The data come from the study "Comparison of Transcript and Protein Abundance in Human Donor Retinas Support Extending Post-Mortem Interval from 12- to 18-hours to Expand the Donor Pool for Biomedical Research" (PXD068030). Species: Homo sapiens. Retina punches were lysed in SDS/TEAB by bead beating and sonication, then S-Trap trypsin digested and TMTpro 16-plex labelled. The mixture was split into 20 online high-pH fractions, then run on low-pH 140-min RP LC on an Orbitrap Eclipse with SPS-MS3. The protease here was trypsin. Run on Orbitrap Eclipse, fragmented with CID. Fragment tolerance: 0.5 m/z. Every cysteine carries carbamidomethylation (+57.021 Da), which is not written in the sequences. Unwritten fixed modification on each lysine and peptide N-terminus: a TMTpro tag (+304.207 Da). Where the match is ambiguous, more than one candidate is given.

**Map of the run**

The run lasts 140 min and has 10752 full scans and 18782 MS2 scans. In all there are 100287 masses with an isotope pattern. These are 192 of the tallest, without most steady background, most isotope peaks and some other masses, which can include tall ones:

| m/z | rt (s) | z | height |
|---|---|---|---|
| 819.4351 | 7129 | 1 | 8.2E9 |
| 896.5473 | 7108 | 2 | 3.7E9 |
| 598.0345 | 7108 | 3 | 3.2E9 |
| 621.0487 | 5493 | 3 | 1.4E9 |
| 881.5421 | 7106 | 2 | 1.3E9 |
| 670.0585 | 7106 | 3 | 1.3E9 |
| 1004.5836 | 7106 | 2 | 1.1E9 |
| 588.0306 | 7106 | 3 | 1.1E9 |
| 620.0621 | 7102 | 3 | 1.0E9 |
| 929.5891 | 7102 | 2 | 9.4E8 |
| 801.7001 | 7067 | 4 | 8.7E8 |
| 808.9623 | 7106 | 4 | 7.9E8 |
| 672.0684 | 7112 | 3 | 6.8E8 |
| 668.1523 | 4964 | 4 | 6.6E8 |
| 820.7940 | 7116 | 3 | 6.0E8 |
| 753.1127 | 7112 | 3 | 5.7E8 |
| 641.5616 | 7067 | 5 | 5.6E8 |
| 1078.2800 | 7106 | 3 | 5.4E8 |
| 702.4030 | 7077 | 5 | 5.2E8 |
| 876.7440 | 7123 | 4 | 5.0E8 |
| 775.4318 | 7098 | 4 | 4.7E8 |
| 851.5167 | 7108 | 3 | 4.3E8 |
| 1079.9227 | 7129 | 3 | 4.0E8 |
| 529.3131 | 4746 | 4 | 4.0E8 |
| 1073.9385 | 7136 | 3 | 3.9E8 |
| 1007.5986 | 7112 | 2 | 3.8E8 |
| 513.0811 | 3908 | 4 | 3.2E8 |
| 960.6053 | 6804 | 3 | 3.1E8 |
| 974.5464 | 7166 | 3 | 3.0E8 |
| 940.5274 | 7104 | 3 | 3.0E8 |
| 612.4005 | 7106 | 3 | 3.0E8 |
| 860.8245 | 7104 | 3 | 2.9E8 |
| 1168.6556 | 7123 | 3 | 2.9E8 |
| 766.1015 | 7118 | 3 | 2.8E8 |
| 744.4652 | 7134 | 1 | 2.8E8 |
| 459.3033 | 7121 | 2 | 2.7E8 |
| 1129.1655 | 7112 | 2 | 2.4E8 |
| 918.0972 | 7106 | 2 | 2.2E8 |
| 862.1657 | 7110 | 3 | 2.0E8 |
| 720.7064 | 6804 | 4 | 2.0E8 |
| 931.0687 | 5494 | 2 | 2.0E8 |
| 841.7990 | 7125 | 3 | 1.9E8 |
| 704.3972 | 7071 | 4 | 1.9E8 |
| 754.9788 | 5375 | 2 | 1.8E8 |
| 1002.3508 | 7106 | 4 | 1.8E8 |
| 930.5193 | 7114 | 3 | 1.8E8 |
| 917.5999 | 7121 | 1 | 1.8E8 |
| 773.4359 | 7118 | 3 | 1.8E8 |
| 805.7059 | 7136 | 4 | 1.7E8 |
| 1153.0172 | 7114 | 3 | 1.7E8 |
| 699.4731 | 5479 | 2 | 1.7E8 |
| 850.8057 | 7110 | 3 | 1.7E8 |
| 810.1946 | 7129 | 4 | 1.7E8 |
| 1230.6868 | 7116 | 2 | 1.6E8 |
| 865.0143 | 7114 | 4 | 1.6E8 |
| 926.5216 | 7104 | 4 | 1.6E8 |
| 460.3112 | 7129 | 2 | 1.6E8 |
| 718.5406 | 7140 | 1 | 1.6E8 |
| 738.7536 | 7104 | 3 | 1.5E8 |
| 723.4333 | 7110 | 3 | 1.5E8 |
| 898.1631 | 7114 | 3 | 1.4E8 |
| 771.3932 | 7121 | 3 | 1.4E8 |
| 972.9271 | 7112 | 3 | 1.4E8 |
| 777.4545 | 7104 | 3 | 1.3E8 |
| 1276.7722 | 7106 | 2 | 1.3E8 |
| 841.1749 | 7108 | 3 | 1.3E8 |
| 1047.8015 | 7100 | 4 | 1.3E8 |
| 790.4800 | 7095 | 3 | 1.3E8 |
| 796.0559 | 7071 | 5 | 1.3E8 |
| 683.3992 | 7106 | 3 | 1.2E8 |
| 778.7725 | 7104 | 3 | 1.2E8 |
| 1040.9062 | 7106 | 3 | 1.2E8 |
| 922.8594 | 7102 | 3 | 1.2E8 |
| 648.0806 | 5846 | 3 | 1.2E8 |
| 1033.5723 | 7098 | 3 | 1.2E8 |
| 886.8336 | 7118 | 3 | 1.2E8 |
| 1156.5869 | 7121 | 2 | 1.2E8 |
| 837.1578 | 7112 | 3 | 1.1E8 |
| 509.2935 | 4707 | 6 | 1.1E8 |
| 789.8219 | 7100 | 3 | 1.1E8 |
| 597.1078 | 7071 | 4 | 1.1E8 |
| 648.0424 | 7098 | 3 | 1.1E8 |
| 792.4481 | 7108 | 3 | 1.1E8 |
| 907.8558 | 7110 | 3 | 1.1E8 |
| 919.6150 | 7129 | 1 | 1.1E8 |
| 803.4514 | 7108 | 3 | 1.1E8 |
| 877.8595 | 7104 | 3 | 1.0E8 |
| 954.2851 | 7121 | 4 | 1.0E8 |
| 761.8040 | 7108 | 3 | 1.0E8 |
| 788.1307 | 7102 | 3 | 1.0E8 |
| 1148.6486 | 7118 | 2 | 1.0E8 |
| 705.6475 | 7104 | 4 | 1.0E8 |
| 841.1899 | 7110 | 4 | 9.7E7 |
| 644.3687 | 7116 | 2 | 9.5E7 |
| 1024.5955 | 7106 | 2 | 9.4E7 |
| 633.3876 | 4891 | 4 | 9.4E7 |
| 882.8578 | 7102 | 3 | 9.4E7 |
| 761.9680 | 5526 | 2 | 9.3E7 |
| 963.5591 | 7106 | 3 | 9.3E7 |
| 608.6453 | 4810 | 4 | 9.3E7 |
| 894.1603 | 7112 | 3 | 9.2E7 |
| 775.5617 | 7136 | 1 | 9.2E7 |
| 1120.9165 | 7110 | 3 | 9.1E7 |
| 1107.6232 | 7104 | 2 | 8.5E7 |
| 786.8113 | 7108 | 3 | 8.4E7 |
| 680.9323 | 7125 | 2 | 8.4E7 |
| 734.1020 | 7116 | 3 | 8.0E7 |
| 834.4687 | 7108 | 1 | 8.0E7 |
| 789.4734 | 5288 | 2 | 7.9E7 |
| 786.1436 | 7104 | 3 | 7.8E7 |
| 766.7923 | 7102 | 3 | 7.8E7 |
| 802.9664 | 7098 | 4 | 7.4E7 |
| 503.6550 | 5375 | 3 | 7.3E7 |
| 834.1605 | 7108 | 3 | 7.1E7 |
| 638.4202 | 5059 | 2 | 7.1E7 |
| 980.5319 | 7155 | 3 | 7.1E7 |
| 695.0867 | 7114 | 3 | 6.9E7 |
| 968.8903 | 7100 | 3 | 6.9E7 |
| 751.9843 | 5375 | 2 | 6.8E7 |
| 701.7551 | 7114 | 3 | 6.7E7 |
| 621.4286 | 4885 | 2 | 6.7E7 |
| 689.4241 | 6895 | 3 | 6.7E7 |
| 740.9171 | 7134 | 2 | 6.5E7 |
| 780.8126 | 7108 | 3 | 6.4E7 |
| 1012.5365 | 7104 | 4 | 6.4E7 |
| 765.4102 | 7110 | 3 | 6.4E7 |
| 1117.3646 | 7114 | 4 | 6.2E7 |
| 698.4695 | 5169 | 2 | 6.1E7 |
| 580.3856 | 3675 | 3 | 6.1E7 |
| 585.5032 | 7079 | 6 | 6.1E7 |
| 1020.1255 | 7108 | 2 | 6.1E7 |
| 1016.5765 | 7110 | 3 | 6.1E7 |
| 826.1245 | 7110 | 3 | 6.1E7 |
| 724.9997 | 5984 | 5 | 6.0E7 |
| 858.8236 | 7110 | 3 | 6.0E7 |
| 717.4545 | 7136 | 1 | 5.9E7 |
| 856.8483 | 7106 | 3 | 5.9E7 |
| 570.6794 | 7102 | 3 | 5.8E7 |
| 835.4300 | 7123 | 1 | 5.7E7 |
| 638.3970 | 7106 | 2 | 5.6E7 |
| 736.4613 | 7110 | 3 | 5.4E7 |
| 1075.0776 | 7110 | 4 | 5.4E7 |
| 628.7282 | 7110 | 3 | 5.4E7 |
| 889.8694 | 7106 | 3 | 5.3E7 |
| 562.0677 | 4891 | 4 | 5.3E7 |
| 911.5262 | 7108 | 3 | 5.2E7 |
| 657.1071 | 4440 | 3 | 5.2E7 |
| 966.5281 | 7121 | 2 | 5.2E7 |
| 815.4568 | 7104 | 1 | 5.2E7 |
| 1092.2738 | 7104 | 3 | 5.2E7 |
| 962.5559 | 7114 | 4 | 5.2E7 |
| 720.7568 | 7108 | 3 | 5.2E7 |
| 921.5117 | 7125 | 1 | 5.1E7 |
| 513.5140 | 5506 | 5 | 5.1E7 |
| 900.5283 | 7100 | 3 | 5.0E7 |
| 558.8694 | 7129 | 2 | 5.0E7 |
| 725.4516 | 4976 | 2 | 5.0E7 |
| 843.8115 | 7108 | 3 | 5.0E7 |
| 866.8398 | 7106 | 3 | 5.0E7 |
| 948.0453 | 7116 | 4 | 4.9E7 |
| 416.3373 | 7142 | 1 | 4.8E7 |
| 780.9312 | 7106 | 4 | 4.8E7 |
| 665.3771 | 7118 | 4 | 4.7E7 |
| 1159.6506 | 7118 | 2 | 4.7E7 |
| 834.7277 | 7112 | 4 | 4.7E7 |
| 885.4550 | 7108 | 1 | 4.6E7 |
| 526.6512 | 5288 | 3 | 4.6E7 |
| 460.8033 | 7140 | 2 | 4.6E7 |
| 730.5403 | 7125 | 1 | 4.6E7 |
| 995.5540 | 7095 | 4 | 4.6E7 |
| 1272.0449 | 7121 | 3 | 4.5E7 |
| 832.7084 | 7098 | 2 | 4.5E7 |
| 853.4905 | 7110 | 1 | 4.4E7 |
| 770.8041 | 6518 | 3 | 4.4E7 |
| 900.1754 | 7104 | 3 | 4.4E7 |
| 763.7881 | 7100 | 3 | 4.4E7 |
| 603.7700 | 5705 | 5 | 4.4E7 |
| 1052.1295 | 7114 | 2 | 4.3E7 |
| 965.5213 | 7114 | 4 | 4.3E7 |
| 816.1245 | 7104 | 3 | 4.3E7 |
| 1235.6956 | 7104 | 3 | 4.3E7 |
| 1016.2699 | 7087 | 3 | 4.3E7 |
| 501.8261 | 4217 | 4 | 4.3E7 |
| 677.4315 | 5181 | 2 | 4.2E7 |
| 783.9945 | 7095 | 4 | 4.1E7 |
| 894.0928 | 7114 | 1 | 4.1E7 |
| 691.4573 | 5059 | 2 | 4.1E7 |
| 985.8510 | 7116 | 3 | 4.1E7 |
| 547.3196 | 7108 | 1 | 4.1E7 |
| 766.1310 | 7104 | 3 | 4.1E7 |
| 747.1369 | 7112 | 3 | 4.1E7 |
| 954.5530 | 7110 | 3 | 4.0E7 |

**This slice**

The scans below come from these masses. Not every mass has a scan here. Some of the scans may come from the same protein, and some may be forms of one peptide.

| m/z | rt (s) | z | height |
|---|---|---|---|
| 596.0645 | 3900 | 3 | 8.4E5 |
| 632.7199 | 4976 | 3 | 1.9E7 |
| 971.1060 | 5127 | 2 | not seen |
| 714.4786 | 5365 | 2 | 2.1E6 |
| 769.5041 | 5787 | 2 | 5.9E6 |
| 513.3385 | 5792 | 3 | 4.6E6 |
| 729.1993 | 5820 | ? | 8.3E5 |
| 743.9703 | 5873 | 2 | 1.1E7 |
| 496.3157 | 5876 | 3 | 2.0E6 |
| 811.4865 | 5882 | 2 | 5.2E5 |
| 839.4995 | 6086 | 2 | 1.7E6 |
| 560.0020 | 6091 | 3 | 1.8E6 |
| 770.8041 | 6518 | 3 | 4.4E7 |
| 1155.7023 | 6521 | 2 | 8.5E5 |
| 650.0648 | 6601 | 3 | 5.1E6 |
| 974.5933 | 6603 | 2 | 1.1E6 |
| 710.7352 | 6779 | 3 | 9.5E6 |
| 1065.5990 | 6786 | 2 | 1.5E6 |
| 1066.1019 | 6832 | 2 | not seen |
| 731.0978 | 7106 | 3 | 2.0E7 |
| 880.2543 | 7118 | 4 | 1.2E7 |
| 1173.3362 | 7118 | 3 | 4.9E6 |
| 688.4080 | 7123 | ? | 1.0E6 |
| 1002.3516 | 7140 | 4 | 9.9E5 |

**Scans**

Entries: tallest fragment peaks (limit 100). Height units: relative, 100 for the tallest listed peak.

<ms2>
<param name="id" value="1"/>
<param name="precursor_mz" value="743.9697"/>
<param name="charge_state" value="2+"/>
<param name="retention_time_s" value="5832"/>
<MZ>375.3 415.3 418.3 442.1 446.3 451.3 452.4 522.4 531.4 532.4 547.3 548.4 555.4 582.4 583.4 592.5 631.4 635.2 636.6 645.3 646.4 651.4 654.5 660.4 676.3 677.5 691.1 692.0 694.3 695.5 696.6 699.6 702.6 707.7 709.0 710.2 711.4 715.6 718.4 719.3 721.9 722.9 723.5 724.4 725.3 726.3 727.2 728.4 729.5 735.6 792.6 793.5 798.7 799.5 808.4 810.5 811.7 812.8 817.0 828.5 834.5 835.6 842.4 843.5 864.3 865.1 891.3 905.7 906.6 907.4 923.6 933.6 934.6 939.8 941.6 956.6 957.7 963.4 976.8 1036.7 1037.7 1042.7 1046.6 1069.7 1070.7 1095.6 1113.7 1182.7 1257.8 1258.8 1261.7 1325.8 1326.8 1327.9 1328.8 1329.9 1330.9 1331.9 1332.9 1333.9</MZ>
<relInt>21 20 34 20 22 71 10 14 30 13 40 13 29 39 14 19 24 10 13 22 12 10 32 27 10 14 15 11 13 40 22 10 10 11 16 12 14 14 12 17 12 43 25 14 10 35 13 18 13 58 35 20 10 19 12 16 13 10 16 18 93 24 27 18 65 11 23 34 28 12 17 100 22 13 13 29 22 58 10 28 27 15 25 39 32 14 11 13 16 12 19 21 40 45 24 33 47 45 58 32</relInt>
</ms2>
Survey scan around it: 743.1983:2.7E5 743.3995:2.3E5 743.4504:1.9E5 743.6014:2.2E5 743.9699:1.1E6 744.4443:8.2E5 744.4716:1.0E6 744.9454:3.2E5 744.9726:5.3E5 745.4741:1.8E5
Best match: LLNFLMK
How sure: 99%
Protein: DNA-dependent protein kinase catalytic subunit (PRKDC, P78527)
Peak annotations: 418.3: b1+; 451.3: y1+; 452.4: y1+ isotope; 531.4: b2+; 532.4: b2+ isotope; 582.4: y2+; 583.4: y2+ isotope; 645.3: b3+; 646.4: b3+ isotope; 677.5: y3-H2O+; 695.5: y3+; 696.6: y3+ isotope; 792.6: b4+; 793.5: b4+ isotope; 842.4: y4+; 843.5: y4+ isotope; 905.7: b5+; 956.6: y5+; 957.7: y5+ isotope; 1036.7: b6+; 1069.7: y6+; 1070.7: y6+ isotope

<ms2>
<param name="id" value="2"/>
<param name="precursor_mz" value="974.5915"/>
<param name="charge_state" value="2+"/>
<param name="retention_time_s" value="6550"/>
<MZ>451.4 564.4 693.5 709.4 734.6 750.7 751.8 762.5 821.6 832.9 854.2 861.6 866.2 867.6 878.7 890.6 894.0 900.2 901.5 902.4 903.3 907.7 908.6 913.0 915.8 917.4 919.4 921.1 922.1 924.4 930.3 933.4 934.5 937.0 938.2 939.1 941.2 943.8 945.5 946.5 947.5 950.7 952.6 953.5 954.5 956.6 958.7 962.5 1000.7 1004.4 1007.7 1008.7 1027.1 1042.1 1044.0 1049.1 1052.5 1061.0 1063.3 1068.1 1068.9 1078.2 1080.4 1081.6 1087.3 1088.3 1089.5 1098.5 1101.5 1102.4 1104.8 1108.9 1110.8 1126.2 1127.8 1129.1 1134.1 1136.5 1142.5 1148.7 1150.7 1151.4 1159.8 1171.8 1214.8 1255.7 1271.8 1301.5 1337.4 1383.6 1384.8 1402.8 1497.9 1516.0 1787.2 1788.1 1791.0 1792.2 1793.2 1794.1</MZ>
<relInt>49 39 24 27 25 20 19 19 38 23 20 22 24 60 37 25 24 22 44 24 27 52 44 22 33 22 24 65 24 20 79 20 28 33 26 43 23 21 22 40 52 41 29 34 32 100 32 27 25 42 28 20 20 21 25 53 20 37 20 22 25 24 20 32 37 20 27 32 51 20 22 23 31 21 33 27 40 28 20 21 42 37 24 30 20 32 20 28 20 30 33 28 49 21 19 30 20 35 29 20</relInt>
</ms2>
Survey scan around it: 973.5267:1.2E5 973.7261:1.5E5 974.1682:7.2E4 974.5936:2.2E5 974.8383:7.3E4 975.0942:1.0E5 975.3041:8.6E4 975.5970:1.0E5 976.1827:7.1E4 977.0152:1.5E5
Best match: QLFSSLFSGILK
How sure: 99%
Protein: DNA-dependent protein kinase catalytic subunit (PRKDC, P78527)
Peak annotations: 451.4: y1+; 564.4: y2+; 693.5: b3+; 734.6: y4+; 762.5: b4-H2O+; 821.6: y5+; 867.6: b5+; 952.6: a6+; 1081.6: y7+; 1127.8: b7+; 1214.8: b8+; 1255.7: y9+; 1271.8: b9+; 1384.8: b10+; 1402.8: y10+; 1497.9: b11+; 1516.0: y11+

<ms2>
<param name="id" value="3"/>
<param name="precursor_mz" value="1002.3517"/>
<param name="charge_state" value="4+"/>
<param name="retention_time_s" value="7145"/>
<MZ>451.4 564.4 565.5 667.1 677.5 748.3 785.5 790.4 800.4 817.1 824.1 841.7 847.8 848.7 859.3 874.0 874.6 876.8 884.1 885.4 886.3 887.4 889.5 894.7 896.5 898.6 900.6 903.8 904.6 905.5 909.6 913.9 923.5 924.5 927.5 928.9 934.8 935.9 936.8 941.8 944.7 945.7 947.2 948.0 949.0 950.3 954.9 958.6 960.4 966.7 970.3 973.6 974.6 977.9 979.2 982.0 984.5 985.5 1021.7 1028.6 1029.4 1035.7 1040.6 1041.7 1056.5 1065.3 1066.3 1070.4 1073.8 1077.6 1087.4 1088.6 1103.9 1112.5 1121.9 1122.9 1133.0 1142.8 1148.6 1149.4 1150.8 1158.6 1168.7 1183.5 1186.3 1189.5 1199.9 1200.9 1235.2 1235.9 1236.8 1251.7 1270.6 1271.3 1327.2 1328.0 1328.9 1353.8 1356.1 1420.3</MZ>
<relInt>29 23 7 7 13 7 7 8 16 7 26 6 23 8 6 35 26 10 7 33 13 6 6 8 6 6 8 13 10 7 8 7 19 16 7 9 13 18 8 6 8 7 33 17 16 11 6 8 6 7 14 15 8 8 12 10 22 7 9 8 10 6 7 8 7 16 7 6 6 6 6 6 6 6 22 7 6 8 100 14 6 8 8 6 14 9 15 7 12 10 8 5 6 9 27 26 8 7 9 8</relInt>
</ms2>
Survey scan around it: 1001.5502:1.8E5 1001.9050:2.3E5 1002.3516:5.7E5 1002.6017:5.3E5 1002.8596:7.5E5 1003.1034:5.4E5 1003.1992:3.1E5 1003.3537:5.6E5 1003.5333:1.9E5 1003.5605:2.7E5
Best match: NLEAIVQEIKPTALIGVAAIGGAFSEQILK
How sure: 99%
Protein: NADP-dependent malic enzyme (ME1, P48163)
Peak annotations: 451.4: y1+; 564.4: y2+; 565.5: y2+ isotope; 677.5: y3+; 874.0: b10++ or y15-H2O++; 927.5: b6-NH3+; 934.8: y5+; 944.7: b6+; 979.2: y23+++; 1021.7: y6+; 1065.3: b14++; 1121.9: b15++ or y20-H2O++; 1168.7: y7+; 1199.9: b17++; 1235.2: b18++; 1327.2: b20++; 1353.8: y10+; 1356.1: b21++; 1420.3: b23++

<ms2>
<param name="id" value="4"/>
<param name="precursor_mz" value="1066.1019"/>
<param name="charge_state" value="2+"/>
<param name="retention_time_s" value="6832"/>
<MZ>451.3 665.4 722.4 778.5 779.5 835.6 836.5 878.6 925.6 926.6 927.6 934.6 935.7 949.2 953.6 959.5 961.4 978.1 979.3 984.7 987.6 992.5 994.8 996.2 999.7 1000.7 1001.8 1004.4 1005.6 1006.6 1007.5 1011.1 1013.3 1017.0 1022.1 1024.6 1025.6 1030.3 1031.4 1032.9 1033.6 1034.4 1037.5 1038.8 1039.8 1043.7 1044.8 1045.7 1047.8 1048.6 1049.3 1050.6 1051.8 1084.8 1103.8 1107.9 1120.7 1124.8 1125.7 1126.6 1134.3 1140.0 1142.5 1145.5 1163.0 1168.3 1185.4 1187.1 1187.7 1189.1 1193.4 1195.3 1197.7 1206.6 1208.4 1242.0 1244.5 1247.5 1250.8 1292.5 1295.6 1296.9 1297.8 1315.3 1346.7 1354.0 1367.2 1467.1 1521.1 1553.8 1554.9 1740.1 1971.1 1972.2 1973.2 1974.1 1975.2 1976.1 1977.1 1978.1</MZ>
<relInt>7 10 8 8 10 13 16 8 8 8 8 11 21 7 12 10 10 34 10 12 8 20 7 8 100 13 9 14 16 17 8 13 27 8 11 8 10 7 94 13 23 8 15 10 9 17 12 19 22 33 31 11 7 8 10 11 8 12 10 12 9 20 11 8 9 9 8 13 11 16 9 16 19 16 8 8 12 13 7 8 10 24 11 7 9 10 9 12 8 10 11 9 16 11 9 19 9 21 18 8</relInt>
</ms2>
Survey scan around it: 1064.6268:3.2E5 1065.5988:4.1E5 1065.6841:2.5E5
Best match: SSVSGIVATVFGATGFLGR as its M+1 isotope
How sure: 90%
Protein: NADH dehydrogenase [ubiquinone] 1 alpha subcomplex subunit 9, mitochondrial (NDUFA9, Q16795)
Peak annotations: 451.3: a2+; 665.4: b4+; 722.4: b5+; 778.5: y8+; 835.6: b6+; 925.6: y9+; 934.6: b7+; 987.6: b8-H2O+; 1005.6: b8+; 1006.6: y10-H2O+; 1024.6: y10+; 1187.7: b10-H2O+; 1295.6: y13+

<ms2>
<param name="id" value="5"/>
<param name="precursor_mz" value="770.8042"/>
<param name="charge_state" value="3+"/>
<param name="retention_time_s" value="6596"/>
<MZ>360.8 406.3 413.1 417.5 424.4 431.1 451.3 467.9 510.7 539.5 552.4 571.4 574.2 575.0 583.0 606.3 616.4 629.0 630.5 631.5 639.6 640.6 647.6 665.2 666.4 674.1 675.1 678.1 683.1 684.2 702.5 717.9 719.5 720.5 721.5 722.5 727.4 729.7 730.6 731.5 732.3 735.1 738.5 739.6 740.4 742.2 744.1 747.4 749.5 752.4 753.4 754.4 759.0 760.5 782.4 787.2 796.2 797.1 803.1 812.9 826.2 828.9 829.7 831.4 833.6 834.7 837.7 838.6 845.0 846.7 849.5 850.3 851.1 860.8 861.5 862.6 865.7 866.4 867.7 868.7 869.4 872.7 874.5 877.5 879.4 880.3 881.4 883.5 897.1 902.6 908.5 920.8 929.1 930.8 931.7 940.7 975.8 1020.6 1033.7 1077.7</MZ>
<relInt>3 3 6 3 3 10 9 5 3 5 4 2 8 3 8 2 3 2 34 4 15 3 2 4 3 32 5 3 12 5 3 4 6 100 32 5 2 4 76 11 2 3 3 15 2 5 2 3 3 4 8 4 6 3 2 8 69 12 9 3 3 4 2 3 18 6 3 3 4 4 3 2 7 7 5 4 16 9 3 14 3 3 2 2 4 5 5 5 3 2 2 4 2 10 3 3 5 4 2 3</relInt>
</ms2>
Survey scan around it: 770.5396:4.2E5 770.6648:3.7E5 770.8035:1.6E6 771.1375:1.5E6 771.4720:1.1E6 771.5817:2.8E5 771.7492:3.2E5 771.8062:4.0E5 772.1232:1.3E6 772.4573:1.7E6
Best match: TPIGSFLGSLSLLPATK
How sure: 99%
Protein: Acetyl-CoA acetyltransferase, mitochondrial (ACAT1, P24752)
Peak annotations: 406.3: b1+; 451.3: y1+; 552.4: y2+; 574.2: y8++ or b9-H2O++; 616.4: b3+; 630.5: b10-H2O++; 639.6: b10++; 674.1: b11-H2O++; 683.1: b11++; 720.5: y4+; 721.5: y4+ isotope; 730.6: b12-H2O++; 739.6: b12++; 760.5: b5+; 796.2: b13++; 833.6: y5+; 834.7: y5+ isotope; 930.8: b16++; 1020.6: b7+; 1033.7: y7+; 1077.7: b8+

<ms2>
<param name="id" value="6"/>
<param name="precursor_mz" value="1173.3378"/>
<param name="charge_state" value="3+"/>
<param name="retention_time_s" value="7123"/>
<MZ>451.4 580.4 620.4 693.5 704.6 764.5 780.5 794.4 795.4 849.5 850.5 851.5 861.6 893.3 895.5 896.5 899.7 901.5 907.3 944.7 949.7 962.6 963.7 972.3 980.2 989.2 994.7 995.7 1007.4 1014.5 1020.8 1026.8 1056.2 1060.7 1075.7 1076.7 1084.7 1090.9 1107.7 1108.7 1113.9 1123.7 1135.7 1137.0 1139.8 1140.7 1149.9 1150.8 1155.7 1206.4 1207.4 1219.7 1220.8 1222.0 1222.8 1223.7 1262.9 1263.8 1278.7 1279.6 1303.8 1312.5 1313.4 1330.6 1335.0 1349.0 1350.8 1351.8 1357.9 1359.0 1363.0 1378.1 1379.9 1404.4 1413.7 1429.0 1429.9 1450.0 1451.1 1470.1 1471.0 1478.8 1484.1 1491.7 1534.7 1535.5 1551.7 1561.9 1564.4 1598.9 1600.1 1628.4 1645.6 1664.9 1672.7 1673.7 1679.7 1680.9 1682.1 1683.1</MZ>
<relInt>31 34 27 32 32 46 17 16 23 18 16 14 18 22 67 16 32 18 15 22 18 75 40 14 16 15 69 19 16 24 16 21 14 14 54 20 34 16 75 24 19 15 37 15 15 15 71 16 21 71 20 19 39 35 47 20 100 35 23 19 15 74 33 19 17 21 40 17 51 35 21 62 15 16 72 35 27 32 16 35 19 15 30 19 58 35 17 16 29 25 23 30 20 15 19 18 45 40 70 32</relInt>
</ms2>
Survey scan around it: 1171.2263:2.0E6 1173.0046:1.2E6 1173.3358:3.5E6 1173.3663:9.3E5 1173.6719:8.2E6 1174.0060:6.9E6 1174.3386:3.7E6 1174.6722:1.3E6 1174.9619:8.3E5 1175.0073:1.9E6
Best match: LSDQTILFQGAGEAALGIAHLIVMALEK
How sure: 99%
Protein: NADP-dependent malic enzyme (ME1, P48163)
Peak annotations: 451.4: y1+; 580.4: y2+; 620.4: b3+; 693.5: y3+; 704.6: y18+++ or b10++; 764.5: y4+; 849.5: b5+; 895.5: y5+; 896.5: y5+ isotope; 944.7: b6-H2O+; 962.6: b6+; 963.7: b6+ isotope; 980.2: b17-H2O++; 989.2: b17++; 994.7: y6+; 995.7: y6+ isotope; 1020.8: y17++; 1056.2: y18++; 1075.7: b7+; 1076.7: b7+ isotope; 1084.7: y19++; 1107.7: y7+; 1108.7: y7+ isotope; 1149.9: b20++; 1206.4: b21++; 1220.8: y8+; 1222.0: y8+ isotope; 1262.9: b22++; 1278.7: y22++; 1312.5: b23++; 1350.8: b9+; 1351.8: b9+ isotope; 1357.9: y9+; 1359.0: y9+ isotope; 1378.1: b24++; 1404.4: b25-H2O++; 1413.7: b25++; 1429.0: y10+; 1429.9: y10+ isotope; 1450.0: y25++; 1470.1: b26++; 1478.8: b11+; 1534.7: b27++; 1598.9: y12+; 1600.1: y12+ isotope; 1664.9: b13+

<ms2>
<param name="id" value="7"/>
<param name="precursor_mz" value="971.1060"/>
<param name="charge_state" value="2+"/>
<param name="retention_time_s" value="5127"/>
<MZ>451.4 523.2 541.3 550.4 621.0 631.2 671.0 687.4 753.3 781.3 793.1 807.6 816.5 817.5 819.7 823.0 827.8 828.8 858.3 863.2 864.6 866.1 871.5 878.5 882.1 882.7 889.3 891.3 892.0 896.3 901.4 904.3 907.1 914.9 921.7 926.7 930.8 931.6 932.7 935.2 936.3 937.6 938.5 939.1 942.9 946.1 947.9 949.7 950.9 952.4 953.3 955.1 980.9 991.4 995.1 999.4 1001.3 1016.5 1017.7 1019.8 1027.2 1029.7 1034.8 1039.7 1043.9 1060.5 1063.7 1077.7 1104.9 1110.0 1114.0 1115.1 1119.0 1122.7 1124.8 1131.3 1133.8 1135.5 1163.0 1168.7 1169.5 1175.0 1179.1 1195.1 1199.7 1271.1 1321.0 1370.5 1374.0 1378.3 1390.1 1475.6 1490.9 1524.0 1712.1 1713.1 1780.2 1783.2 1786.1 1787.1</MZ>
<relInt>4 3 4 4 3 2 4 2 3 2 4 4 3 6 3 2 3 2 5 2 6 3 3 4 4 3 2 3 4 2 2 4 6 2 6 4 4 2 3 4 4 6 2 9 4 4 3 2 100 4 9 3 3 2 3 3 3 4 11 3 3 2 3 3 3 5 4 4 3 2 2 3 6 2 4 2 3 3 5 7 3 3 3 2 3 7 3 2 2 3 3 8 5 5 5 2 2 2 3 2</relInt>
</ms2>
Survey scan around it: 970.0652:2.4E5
Best match: LTGQLFLGGSIVK
How sure: 90%
Protein: Methanethiol oxidase (SELENBP1, Q13228)
Peak annotations: 451.4: y1+; 550.4: y2+; 687.4: b4-NH3+; 807.6: y5+; 817.5: b5+; 864.6: y6+; 1077.7: b7+; 1124.8: y8+; 1490.9: b12+; 1524.0: y12+

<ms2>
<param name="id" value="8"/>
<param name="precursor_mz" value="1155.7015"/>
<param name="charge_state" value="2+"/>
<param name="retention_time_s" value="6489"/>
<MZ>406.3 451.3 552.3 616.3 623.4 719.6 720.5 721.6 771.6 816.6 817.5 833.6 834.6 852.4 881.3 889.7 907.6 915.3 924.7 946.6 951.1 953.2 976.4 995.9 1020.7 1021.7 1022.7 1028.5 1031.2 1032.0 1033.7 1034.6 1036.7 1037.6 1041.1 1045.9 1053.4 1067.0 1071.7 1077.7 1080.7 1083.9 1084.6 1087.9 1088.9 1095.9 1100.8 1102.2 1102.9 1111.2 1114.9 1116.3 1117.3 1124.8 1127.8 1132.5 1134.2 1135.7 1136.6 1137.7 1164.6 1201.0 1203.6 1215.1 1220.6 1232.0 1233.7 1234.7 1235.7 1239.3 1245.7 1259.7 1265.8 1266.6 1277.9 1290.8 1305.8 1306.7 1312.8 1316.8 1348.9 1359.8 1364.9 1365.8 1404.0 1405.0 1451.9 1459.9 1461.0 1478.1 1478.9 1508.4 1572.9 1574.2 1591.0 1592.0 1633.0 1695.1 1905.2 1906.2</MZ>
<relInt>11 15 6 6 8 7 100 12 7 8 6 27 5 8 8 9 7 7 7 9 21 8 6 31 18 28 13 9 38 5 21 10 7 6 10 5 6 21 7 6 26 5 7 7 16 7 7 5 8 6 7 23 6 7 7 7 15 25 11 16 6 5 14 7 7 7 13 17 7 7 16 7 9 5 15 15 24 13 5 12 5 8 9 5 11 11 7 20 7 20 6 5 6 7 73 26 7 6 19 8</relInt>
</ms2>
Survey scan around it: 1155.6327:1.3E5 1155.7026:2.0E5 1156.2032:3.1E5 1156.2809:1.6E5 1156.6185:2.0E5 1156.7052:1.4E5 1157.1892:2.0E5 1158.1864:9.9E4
The same neutral mass as scan 5, at another charge, but 2 min earlier. Recurring here: scan 5's b3+, b7+, b8+, y1+, y2+, y4+, y5+ and y7+.
Best match: TPIGSFLGSLSLLPATK
How sure: 99%
Protein: Acetyl-CoA acetyltransferase, mitochondrial (ACAT1, P24752)
Peak annotations: 406.3: b1+; 451.3: y1+; 552.3: y2+; 616.3: b3+; 623.4: y3+; 720.5: y4+; 721.6: y4+ isotope; 816.6: y5-NH3+; 833.6: y5+; 834.6: y5+ isotope; 889.7: b6-H2O+; 907.6: b6+; 946.6: y6+; 953.2: y16++; 1020.7: b7+; 1033.7: y7+; 1034.6: y7+ isotope; 1077.7: b8+; 1164.6: b9+; 1233.7: y9+; 1259.7: b10-H2O+; 1277.9: b10+; 1290.8: y10+; 1364.9: b11+; 1365.8: b11+ isotope; 1404.0: y11+; 1405.0: y11+ isotope; 1459.9: b12-H2O+; 1461.0: b12-H2O+ isotope; 1572.9: b13-H2O+; 1591.0: b13+; 1592.0: b13+ isotope; 1695.1: y14+; 1905.2: y16+; 1906.2: y16+ isotope

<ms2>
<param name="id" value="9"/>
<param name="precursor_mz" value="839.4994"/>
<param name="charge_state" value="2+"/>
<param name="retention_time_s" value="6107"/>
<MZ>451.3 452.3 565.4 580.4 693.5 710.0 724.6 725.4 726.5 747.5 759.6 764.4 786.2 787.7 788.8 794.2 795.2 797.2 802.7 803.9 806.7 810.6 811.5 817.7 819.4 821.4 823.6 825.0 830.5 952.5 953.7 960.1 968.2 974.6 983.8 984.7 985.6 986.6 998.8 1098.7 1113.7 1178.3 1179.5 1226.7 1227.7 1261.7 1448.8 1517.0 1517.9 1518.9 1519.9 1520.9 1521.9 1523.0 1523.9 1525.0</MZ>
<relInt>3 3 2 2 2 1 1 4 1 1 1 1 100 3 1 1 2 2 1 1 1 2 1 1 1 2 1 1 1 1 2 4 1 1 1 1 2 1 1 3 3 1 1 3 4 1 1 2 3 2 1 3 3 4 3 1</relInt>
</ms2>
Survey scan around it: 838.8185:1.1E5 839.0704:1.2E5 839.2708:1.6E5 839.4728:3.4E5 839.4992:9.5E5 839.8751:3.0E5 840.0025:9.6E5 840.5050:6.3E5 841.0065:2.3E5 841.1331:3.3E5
Best match: FLCIFLEK
How sure: 90%
Protein: DNA-dependent protein kinase catalytic subunit (PRKDC, P78527)
Peak annotations: 451.3: y1+; 452.3: b1+; 565.4: b2+; 580.4: y2+; 693.5: y3+; 725.4: b3+; 726.5: b3+ isotope; 953.7: y5+; 985.6: b5+; 986.6: b5+ isotope; 1098.7: b6+; 1113.7: y6+; 1226.7: y7+; 1227.7: b7+

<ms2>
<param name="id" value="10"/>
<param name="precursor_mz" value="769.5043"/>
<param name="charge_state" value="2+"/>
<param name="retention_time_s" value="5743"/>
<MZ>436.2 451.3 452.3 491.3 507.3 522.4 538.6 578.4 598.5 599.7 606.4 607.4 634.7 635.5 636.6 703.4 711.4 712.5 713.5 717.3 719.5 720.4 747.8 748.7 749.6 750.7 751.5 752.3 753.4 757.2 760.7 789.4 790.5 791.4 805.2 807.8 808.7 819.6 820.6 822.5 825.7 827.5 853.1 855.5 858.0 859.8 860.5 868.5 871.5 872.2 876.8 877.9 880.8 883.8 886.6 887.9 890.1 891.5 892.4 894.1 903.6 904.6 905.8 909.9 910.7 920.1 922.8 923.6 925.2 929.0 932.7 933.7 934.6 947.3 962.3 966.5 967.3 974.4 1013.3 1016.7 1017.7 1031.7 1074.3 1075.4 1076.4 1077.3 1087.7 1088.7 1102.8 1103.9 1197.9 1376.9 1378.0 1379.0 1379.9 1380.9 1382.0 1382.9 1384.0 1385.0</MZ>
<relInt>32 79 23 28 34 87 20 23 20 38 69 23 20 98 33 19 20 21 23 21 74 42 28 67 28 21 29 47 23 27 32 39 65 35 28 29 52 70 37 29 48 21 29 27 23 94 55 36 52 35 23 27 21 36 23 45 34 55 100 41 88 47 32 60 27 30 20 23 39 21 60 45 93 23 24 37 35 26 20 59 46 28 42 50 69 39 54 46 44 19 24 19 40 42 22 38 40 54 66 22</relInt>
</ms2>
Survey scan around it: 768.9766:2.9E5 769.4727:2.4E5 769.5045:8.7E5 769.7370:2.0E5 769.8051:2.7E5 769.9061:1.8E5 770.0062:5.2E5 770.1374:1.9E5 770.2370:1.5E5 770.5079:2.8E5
Best match: MAVLALLAK
How sure: 99%
Protein: DNA-dependent protein kinase catalytic subunit (PRKDC, P78527)
Peak annotations: 436.2: b1+; 451.3: y1+; 452.3: y1+ isotope; 507.3: b2+; 522.4: y2+; 578.4: a3+; 606.4: b3+; 607.4: b3+ isotope; 635.5: y3+; 636.6: y3+ isotope; 719.5: b4+; 720.4: b4+ isotope; 748.7: y4+; 749.6: y4+ isotope; 760.7: prec-H2O++; 790.5: b5+; 791.4: b5+ isotope; 819.6: y5+; 820.6: y5+ isotope; 903.6: b6+; 904.6: b6+ isotope; 932.7: y6+; 933.7: y6+ isotope; 1016.7: b7+; 1017.7: b7+ isotope; 1031.7: y7+; 1087.7: b8+; 1088.7: b8+ isotope; 1102.8: y8+; 1103.9: y8+ isotope

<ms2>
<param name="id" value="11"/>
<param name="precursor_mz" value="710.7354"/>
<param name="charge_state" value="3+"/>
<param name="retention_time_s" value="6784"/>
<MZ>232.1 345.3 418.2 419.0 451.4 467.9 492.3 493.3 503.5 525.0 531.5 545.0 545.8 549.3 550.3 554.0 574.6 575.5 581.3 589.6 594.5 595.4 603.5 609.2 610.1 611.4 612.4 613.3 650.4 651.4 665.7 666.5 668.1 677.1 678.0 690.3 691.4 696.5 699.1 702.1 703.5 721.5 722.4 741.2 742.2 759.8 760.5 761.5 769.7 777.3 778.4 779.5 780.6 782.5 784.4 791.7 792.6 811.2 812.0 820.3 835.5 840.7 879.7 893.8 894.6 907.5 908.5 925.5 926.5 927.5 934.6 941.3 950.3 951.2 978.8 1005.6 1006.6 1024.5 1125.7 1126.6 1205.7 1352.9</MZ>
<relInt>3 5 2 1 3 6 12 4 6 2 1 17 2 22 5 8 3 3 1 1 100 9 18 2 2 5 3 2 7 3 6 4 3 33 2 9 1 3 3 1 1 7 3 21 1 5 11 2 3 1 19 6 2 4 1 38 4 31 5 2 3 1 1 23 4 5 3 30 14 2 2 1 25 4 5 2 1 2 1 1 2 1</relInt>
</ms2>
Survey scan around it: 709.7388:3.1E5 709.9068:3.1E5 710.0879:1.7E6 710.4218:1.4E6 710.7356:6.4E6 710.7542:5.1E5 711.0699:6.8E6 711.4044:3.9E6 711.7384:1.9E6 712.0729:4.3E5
Best match: SSVSGIVATVFGATGFLGR
How sure: 99%
Protein: NADH dehydrogenase [ubiquinone] 1 alpha subcomplex subunit 9, mitochondrial (NDUFA9, Q16795)
Peak annotations: 232.1: y2+; 345.3: y3+; 451.4: a2+; 492.3: y4+; 493.3: y4+ isotope; 545.0: b9-H2O++; 549.3: y5+; 554.0: b9++; 594.5: b10-H2O++; 603.5: b10++; 650.4: y6+; 651.4: y6+ isotope; 668.1: b11-H2O++; 677.1: b11++; 721.5: y7+; 722.4: b5+; 741.2: b13++; 760.5: y8-H2O+; 761.5: y8-H2O+ isotope; 778.4: y8+; 779.5: y8+ isotope; 782.5: b14-H2O++; 791.7: b14++; 811.2: b15-H2O++; 835.5: b6+; 893.8: b16++; 907.5: y9-H2O+; 925.5: y9+; 926.5: y9+ isotope; 934.6: b7+; 950.3: b17++; 978.8: b18++; 1005.6: b8+

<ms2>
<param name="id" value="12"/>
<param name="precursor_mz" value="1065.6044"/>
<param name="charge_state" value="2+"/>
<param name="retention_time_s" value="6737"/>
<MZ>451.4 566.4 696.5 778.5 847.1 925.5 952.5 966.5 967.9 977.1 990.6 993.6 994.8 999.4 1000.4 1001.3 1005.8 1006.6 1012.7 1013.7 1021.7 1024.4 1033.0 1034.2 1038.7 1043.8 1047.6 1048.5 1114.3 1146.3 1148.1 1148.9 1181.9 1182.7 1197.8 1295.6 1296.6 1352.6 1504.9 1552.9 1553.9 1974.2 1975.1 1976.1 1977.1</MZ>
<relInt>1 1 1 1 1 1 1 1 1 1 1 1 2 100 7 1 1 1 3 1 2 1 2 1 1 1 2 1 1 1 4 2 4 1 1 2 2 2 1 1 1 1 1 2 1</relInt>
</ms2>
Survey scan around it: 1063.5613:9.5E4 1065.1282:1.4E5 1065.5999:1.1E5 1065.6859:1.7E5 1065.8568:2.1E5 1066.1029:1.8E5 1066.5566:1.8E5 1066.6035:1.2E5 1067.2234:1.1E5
Best match: SSVSGIVATVFGATGFLGR
How sure: 90%
Protein: NADH dehydrogenase [ubiquinone] 1 alpha subcomplex subunit 9, mitochondrial (NDUFA9, Q16795)
Peak annotations: nothing assigned

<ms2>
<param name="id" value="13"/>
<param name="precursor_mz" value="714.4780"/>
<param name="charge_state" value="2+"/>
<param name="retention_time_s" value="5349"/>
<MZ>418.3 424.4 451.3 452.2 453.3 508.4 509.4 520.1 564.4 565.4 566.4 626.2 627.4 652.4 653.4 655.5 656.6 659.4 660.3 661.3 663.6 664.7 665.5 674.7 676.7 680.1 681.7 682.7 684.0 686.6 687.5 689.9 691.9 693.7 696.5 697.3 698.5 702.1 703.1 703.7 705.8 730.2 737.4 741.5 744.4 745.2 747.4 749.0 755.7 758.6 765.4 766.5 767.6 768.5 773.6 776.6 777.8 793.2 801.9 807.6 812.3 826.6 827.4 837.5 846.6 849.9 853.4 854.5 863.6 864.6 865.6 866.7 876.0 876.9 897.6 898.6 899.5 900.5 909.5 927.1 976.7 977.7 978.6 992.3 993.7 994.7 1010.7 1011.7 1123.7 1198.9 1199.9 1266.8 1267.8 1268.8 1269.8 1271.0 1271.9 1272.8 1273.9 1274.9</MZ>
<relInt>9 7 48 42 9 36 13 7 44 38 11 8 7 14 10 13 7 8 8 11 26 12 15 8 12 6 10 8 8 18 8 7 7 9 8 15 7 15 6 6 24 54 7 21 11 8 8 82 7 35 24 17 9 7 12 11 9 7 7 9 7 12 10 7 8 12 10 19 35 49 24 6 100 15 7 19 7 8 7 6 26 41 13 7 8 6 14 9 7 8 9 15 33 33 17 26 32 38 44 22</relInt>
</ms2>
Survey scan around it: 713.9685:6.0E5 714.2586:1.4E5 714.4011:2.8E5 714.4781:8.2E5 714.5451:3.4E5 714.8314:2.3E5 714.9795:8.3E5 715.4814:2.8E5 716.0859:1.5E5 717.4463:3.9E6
Best match: FLVTVIK
How sure: 25%
Runners-up: FISLVLK (prob. 25%); FLSIVLK (prob. 25%); other (prob. 25%)
Peak annotations (best match): 424.4: a1+; 451.3: y1+; 564.4: y2+; 663.6: y3+; 664.7: y3+ isotope; 765.4: b4+; 846.6: b5-H2O+ or y5-NH3+; 863.6: y5+; 864.6: b5+; 865.6: b5+ isotope; 976.7: y6+; 977.7: b6+; 978.6: b6+ isotope

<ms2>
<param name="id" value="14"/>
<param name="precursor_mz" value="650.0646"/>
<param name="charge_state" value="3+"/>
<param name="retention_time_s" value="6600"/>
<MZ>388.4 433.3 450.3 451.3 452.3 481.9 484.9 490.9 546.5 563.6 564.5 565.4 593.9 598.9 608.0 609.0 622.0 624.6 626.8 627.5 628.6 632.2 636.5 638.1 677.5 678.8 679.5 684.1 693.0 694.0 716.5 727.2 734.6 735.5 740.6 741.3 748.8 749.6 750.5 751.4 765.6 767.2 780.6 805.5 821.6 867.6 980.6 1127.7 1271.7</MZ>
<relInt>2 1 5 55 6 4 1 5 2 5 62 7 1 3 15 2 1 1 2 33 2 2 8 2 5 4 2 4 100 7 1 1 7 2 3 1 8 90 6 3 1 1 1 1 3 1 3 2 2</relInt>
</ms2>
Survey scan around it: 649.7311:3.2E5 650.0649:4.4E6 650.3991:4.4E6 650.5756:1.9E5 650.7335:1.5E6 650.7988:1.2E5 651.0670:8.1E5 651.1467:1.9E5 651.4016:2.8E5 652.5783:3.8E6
The same neutral mass as scan 2, in a different charge state. Shared peaks include that scan's b7+, b9+, y1+, y2+, y4+ and y5+.
Best match: QLFSSLFSGILK
How sure: 99%
Protein: DNA-dependent protein kinase catalytic subunit (PRKDC, P78527)
Peak annotations: 451.3: y1+; 452.3: y1+ isotope; 481.9: b6-H2O++; 490.9: b6++; 564.5: y2+; 565.4: y2+ isotope; 598.9: b8-H2O++; 608.0: b8++; 627.5: b9-H2O++; 636.5: b9++; 677.5: y3+; 684.1: b10-H2O++; 693.0: b10++; 734.6: y4+; 735.5: y4+ isotope; 740.6: b11-H2O++; 749.6: b11++; 821.6: y5+; 980.6: b6+; 1127.7: b7+; 1271.7: b9+

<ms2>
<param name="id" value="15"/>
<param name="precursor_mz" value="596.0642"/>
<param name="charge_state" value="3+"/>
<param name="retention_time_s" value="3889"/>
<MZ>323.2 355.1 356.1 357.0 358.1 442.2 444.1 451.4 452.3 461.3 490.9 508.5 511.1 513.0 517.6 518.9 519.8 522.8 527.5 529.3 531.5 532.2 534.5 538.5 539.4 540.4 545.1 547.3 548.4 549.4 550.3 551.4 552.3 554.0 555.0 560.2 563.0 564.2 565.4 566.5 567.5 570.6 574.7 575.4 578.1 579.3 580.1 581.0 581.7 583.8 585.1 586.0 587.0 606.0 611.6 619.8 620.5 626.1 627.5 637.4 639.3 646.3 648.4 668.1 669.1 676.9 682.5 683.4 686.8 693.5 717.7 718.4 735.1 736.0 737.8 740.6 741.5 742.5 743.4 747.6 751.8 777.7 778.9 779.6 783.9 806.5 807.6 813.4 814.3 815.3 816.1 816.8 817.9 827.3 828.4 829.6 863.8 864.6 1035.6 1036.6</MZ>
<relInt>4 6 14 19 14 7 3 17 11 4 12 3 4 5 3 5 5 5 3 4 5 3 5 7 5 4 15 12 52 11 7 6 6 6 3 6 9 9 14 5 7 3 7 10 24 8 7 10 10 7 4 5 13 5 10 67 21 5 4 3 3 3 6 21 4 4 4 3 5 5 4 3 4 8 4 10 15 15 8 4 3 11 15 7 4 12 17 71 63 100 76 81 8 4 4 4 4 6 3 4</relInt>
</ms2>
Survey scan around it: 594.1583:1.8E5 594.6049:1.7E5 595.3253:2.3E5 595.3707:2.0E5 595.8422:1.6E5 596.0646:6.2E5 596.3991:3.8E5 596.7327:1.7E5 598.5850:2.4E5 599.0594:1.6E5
Best match: FIQLKPK
How sure: 99%
Protein: Transmembrane protein 150C (TMEM150C, B9EJG8)
Peak annotations: 451.4: y1+; 490.9: y3++; 547.3: y4++ or b2-H2O+; 548.4: y2+; 549.4: y2+ isotope; 565.4: b2+; 566.5: b2+ isotope; 619.8: b5++; 668.1: y6++; 693.5: b3+; 806.5: b4+

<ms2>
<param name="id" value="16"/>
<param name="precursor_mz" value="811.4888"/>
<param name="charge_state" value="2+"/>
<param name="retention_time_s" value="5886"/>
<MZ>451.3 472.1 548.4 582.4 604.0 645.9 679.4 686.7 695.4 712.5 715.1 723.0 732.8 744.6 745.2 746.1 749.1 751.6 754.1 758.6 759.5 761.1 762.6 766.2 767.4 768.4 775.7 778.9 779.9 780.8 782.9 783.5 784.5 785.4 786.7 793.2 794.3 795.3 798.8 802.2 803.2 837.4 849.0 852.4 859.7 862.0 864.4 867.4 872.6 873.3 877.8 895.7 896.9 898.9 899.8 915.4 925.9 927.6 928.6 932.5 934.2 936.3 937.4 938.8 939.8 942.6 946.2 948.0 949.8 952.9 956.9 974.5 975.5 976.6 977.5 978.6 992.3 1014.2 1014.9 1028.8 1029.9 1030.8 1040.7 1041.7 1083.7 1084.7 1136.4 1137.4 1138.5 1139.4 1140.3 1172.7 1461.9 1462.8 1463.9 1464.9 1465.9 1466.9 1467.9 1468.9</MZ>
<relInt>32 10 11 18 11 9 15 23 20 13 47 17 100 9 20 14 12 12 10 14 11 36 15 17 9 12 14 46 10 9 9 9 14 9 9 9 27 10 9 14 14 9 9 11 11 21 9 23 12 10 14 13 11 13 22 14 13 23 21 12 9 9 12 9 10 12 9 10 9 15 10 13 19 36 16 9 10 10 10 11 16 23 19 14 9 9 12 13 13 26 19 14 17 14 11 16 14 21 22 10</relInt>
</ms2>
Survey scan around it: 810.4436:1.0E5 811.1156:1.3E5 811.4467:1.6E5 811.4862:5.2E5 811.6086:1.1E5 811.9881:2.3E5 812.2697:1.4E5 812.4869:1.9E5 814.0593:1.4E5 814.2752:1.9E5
Best match: SFFQLLMK
How sure: 90%
Protein: Normal mucosa of esophagus-specific gene 1 protein (NMES1, Q9C002)
Peak annotations: 451.3: y1+; 582.4: y2+; 695.4: y3+; 927.6: b5+; 1040.7: b6+; 1041.7: b6+ isotope; 1083.7: y6+

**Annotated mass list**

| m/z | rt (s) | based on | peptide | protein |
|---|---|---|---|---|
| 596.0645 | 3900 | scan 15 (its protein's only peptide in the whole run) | FIQLKPK | TMEM150C (rests on one peptide) |
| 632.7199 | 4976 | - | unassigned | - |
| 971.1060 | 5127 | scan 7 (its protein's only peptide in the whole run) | LTGQLFLGGSIVK | SELENBP1 (rests on one peptide) |
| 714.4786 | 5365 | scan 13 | FLVTVIK (only a guess) | - |
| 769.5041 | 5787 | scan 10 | MAVLALLAK | PRKDC |
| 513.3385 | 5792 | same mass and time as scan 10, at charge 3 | MAVLALLAK | PRKDC |
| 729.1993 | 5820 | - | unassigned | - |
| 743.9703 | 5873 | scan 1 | LLNFLMK | PRKDC |
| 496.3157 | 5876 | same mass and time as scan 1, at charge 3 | LLNFLMK | PRKDC |
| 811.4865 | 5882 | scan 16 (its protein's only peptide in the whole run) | SFFQLLMK | NMES1 (rests on one peptide) |
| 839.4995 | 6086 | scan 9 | FLCIFLEK | PRKDC |
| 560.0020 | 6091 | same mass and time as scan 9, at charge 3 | FLCIFLEK | PRKDC |
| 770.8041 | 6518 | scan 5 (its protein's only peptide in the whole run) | TPIGSFLGSLSLLPATK | ACAT1 (rests on one peptide) |
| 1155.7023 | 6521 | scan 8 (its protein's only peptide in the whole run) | TPIGSFLGSLSLLPATK | ACAT1 (rests on one peptide) |
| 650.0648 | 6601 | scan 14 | QLFSSLFSGILK | PRKDC |
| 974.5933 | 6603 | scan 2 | QLFSSLFSGILK | PRKDC |
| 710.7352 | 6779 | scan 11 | SSVSGIVATVFGATGFLGR | NDUFA9 |
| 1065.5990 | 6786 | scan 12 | SSVSGIVATVFGATGFLGR | NDUFA9 |
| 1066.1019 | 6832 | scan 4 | SSVSGIVATVFGATGFLGR as its M+1 isotope | NDUFA9 |
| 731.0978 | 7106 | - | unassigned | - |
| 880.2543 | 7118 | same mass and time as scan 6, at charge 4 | LSDQTILFQGAGEAALGIAHLIVMALEK | ME1 |
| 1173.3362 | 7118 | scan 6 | LSDQTILFQGAGEAALGIAHLIVMALEK | ME1 |
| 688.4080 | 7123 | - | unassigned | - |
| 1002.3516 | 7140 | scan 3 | NLEAIVQEIKPTALIGVAAIGGAFSEQILK | ME1 |

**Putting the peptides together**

- Scans 1, 2, 9, 10 and 14: 4 peptides of DNA-dependent protein kinase catalytic subunit (PRKDC, P78527). These scans cover residues 88-95, 1643-1651, 2215-2221 and 2807-2818 of its 4128 residues.
- Scans 3 and 6: 2 peptides of NADP-dependent malic enzyme (ME1, P48163). These scans cover residues 292-319 and 363-392 of its 572 residues.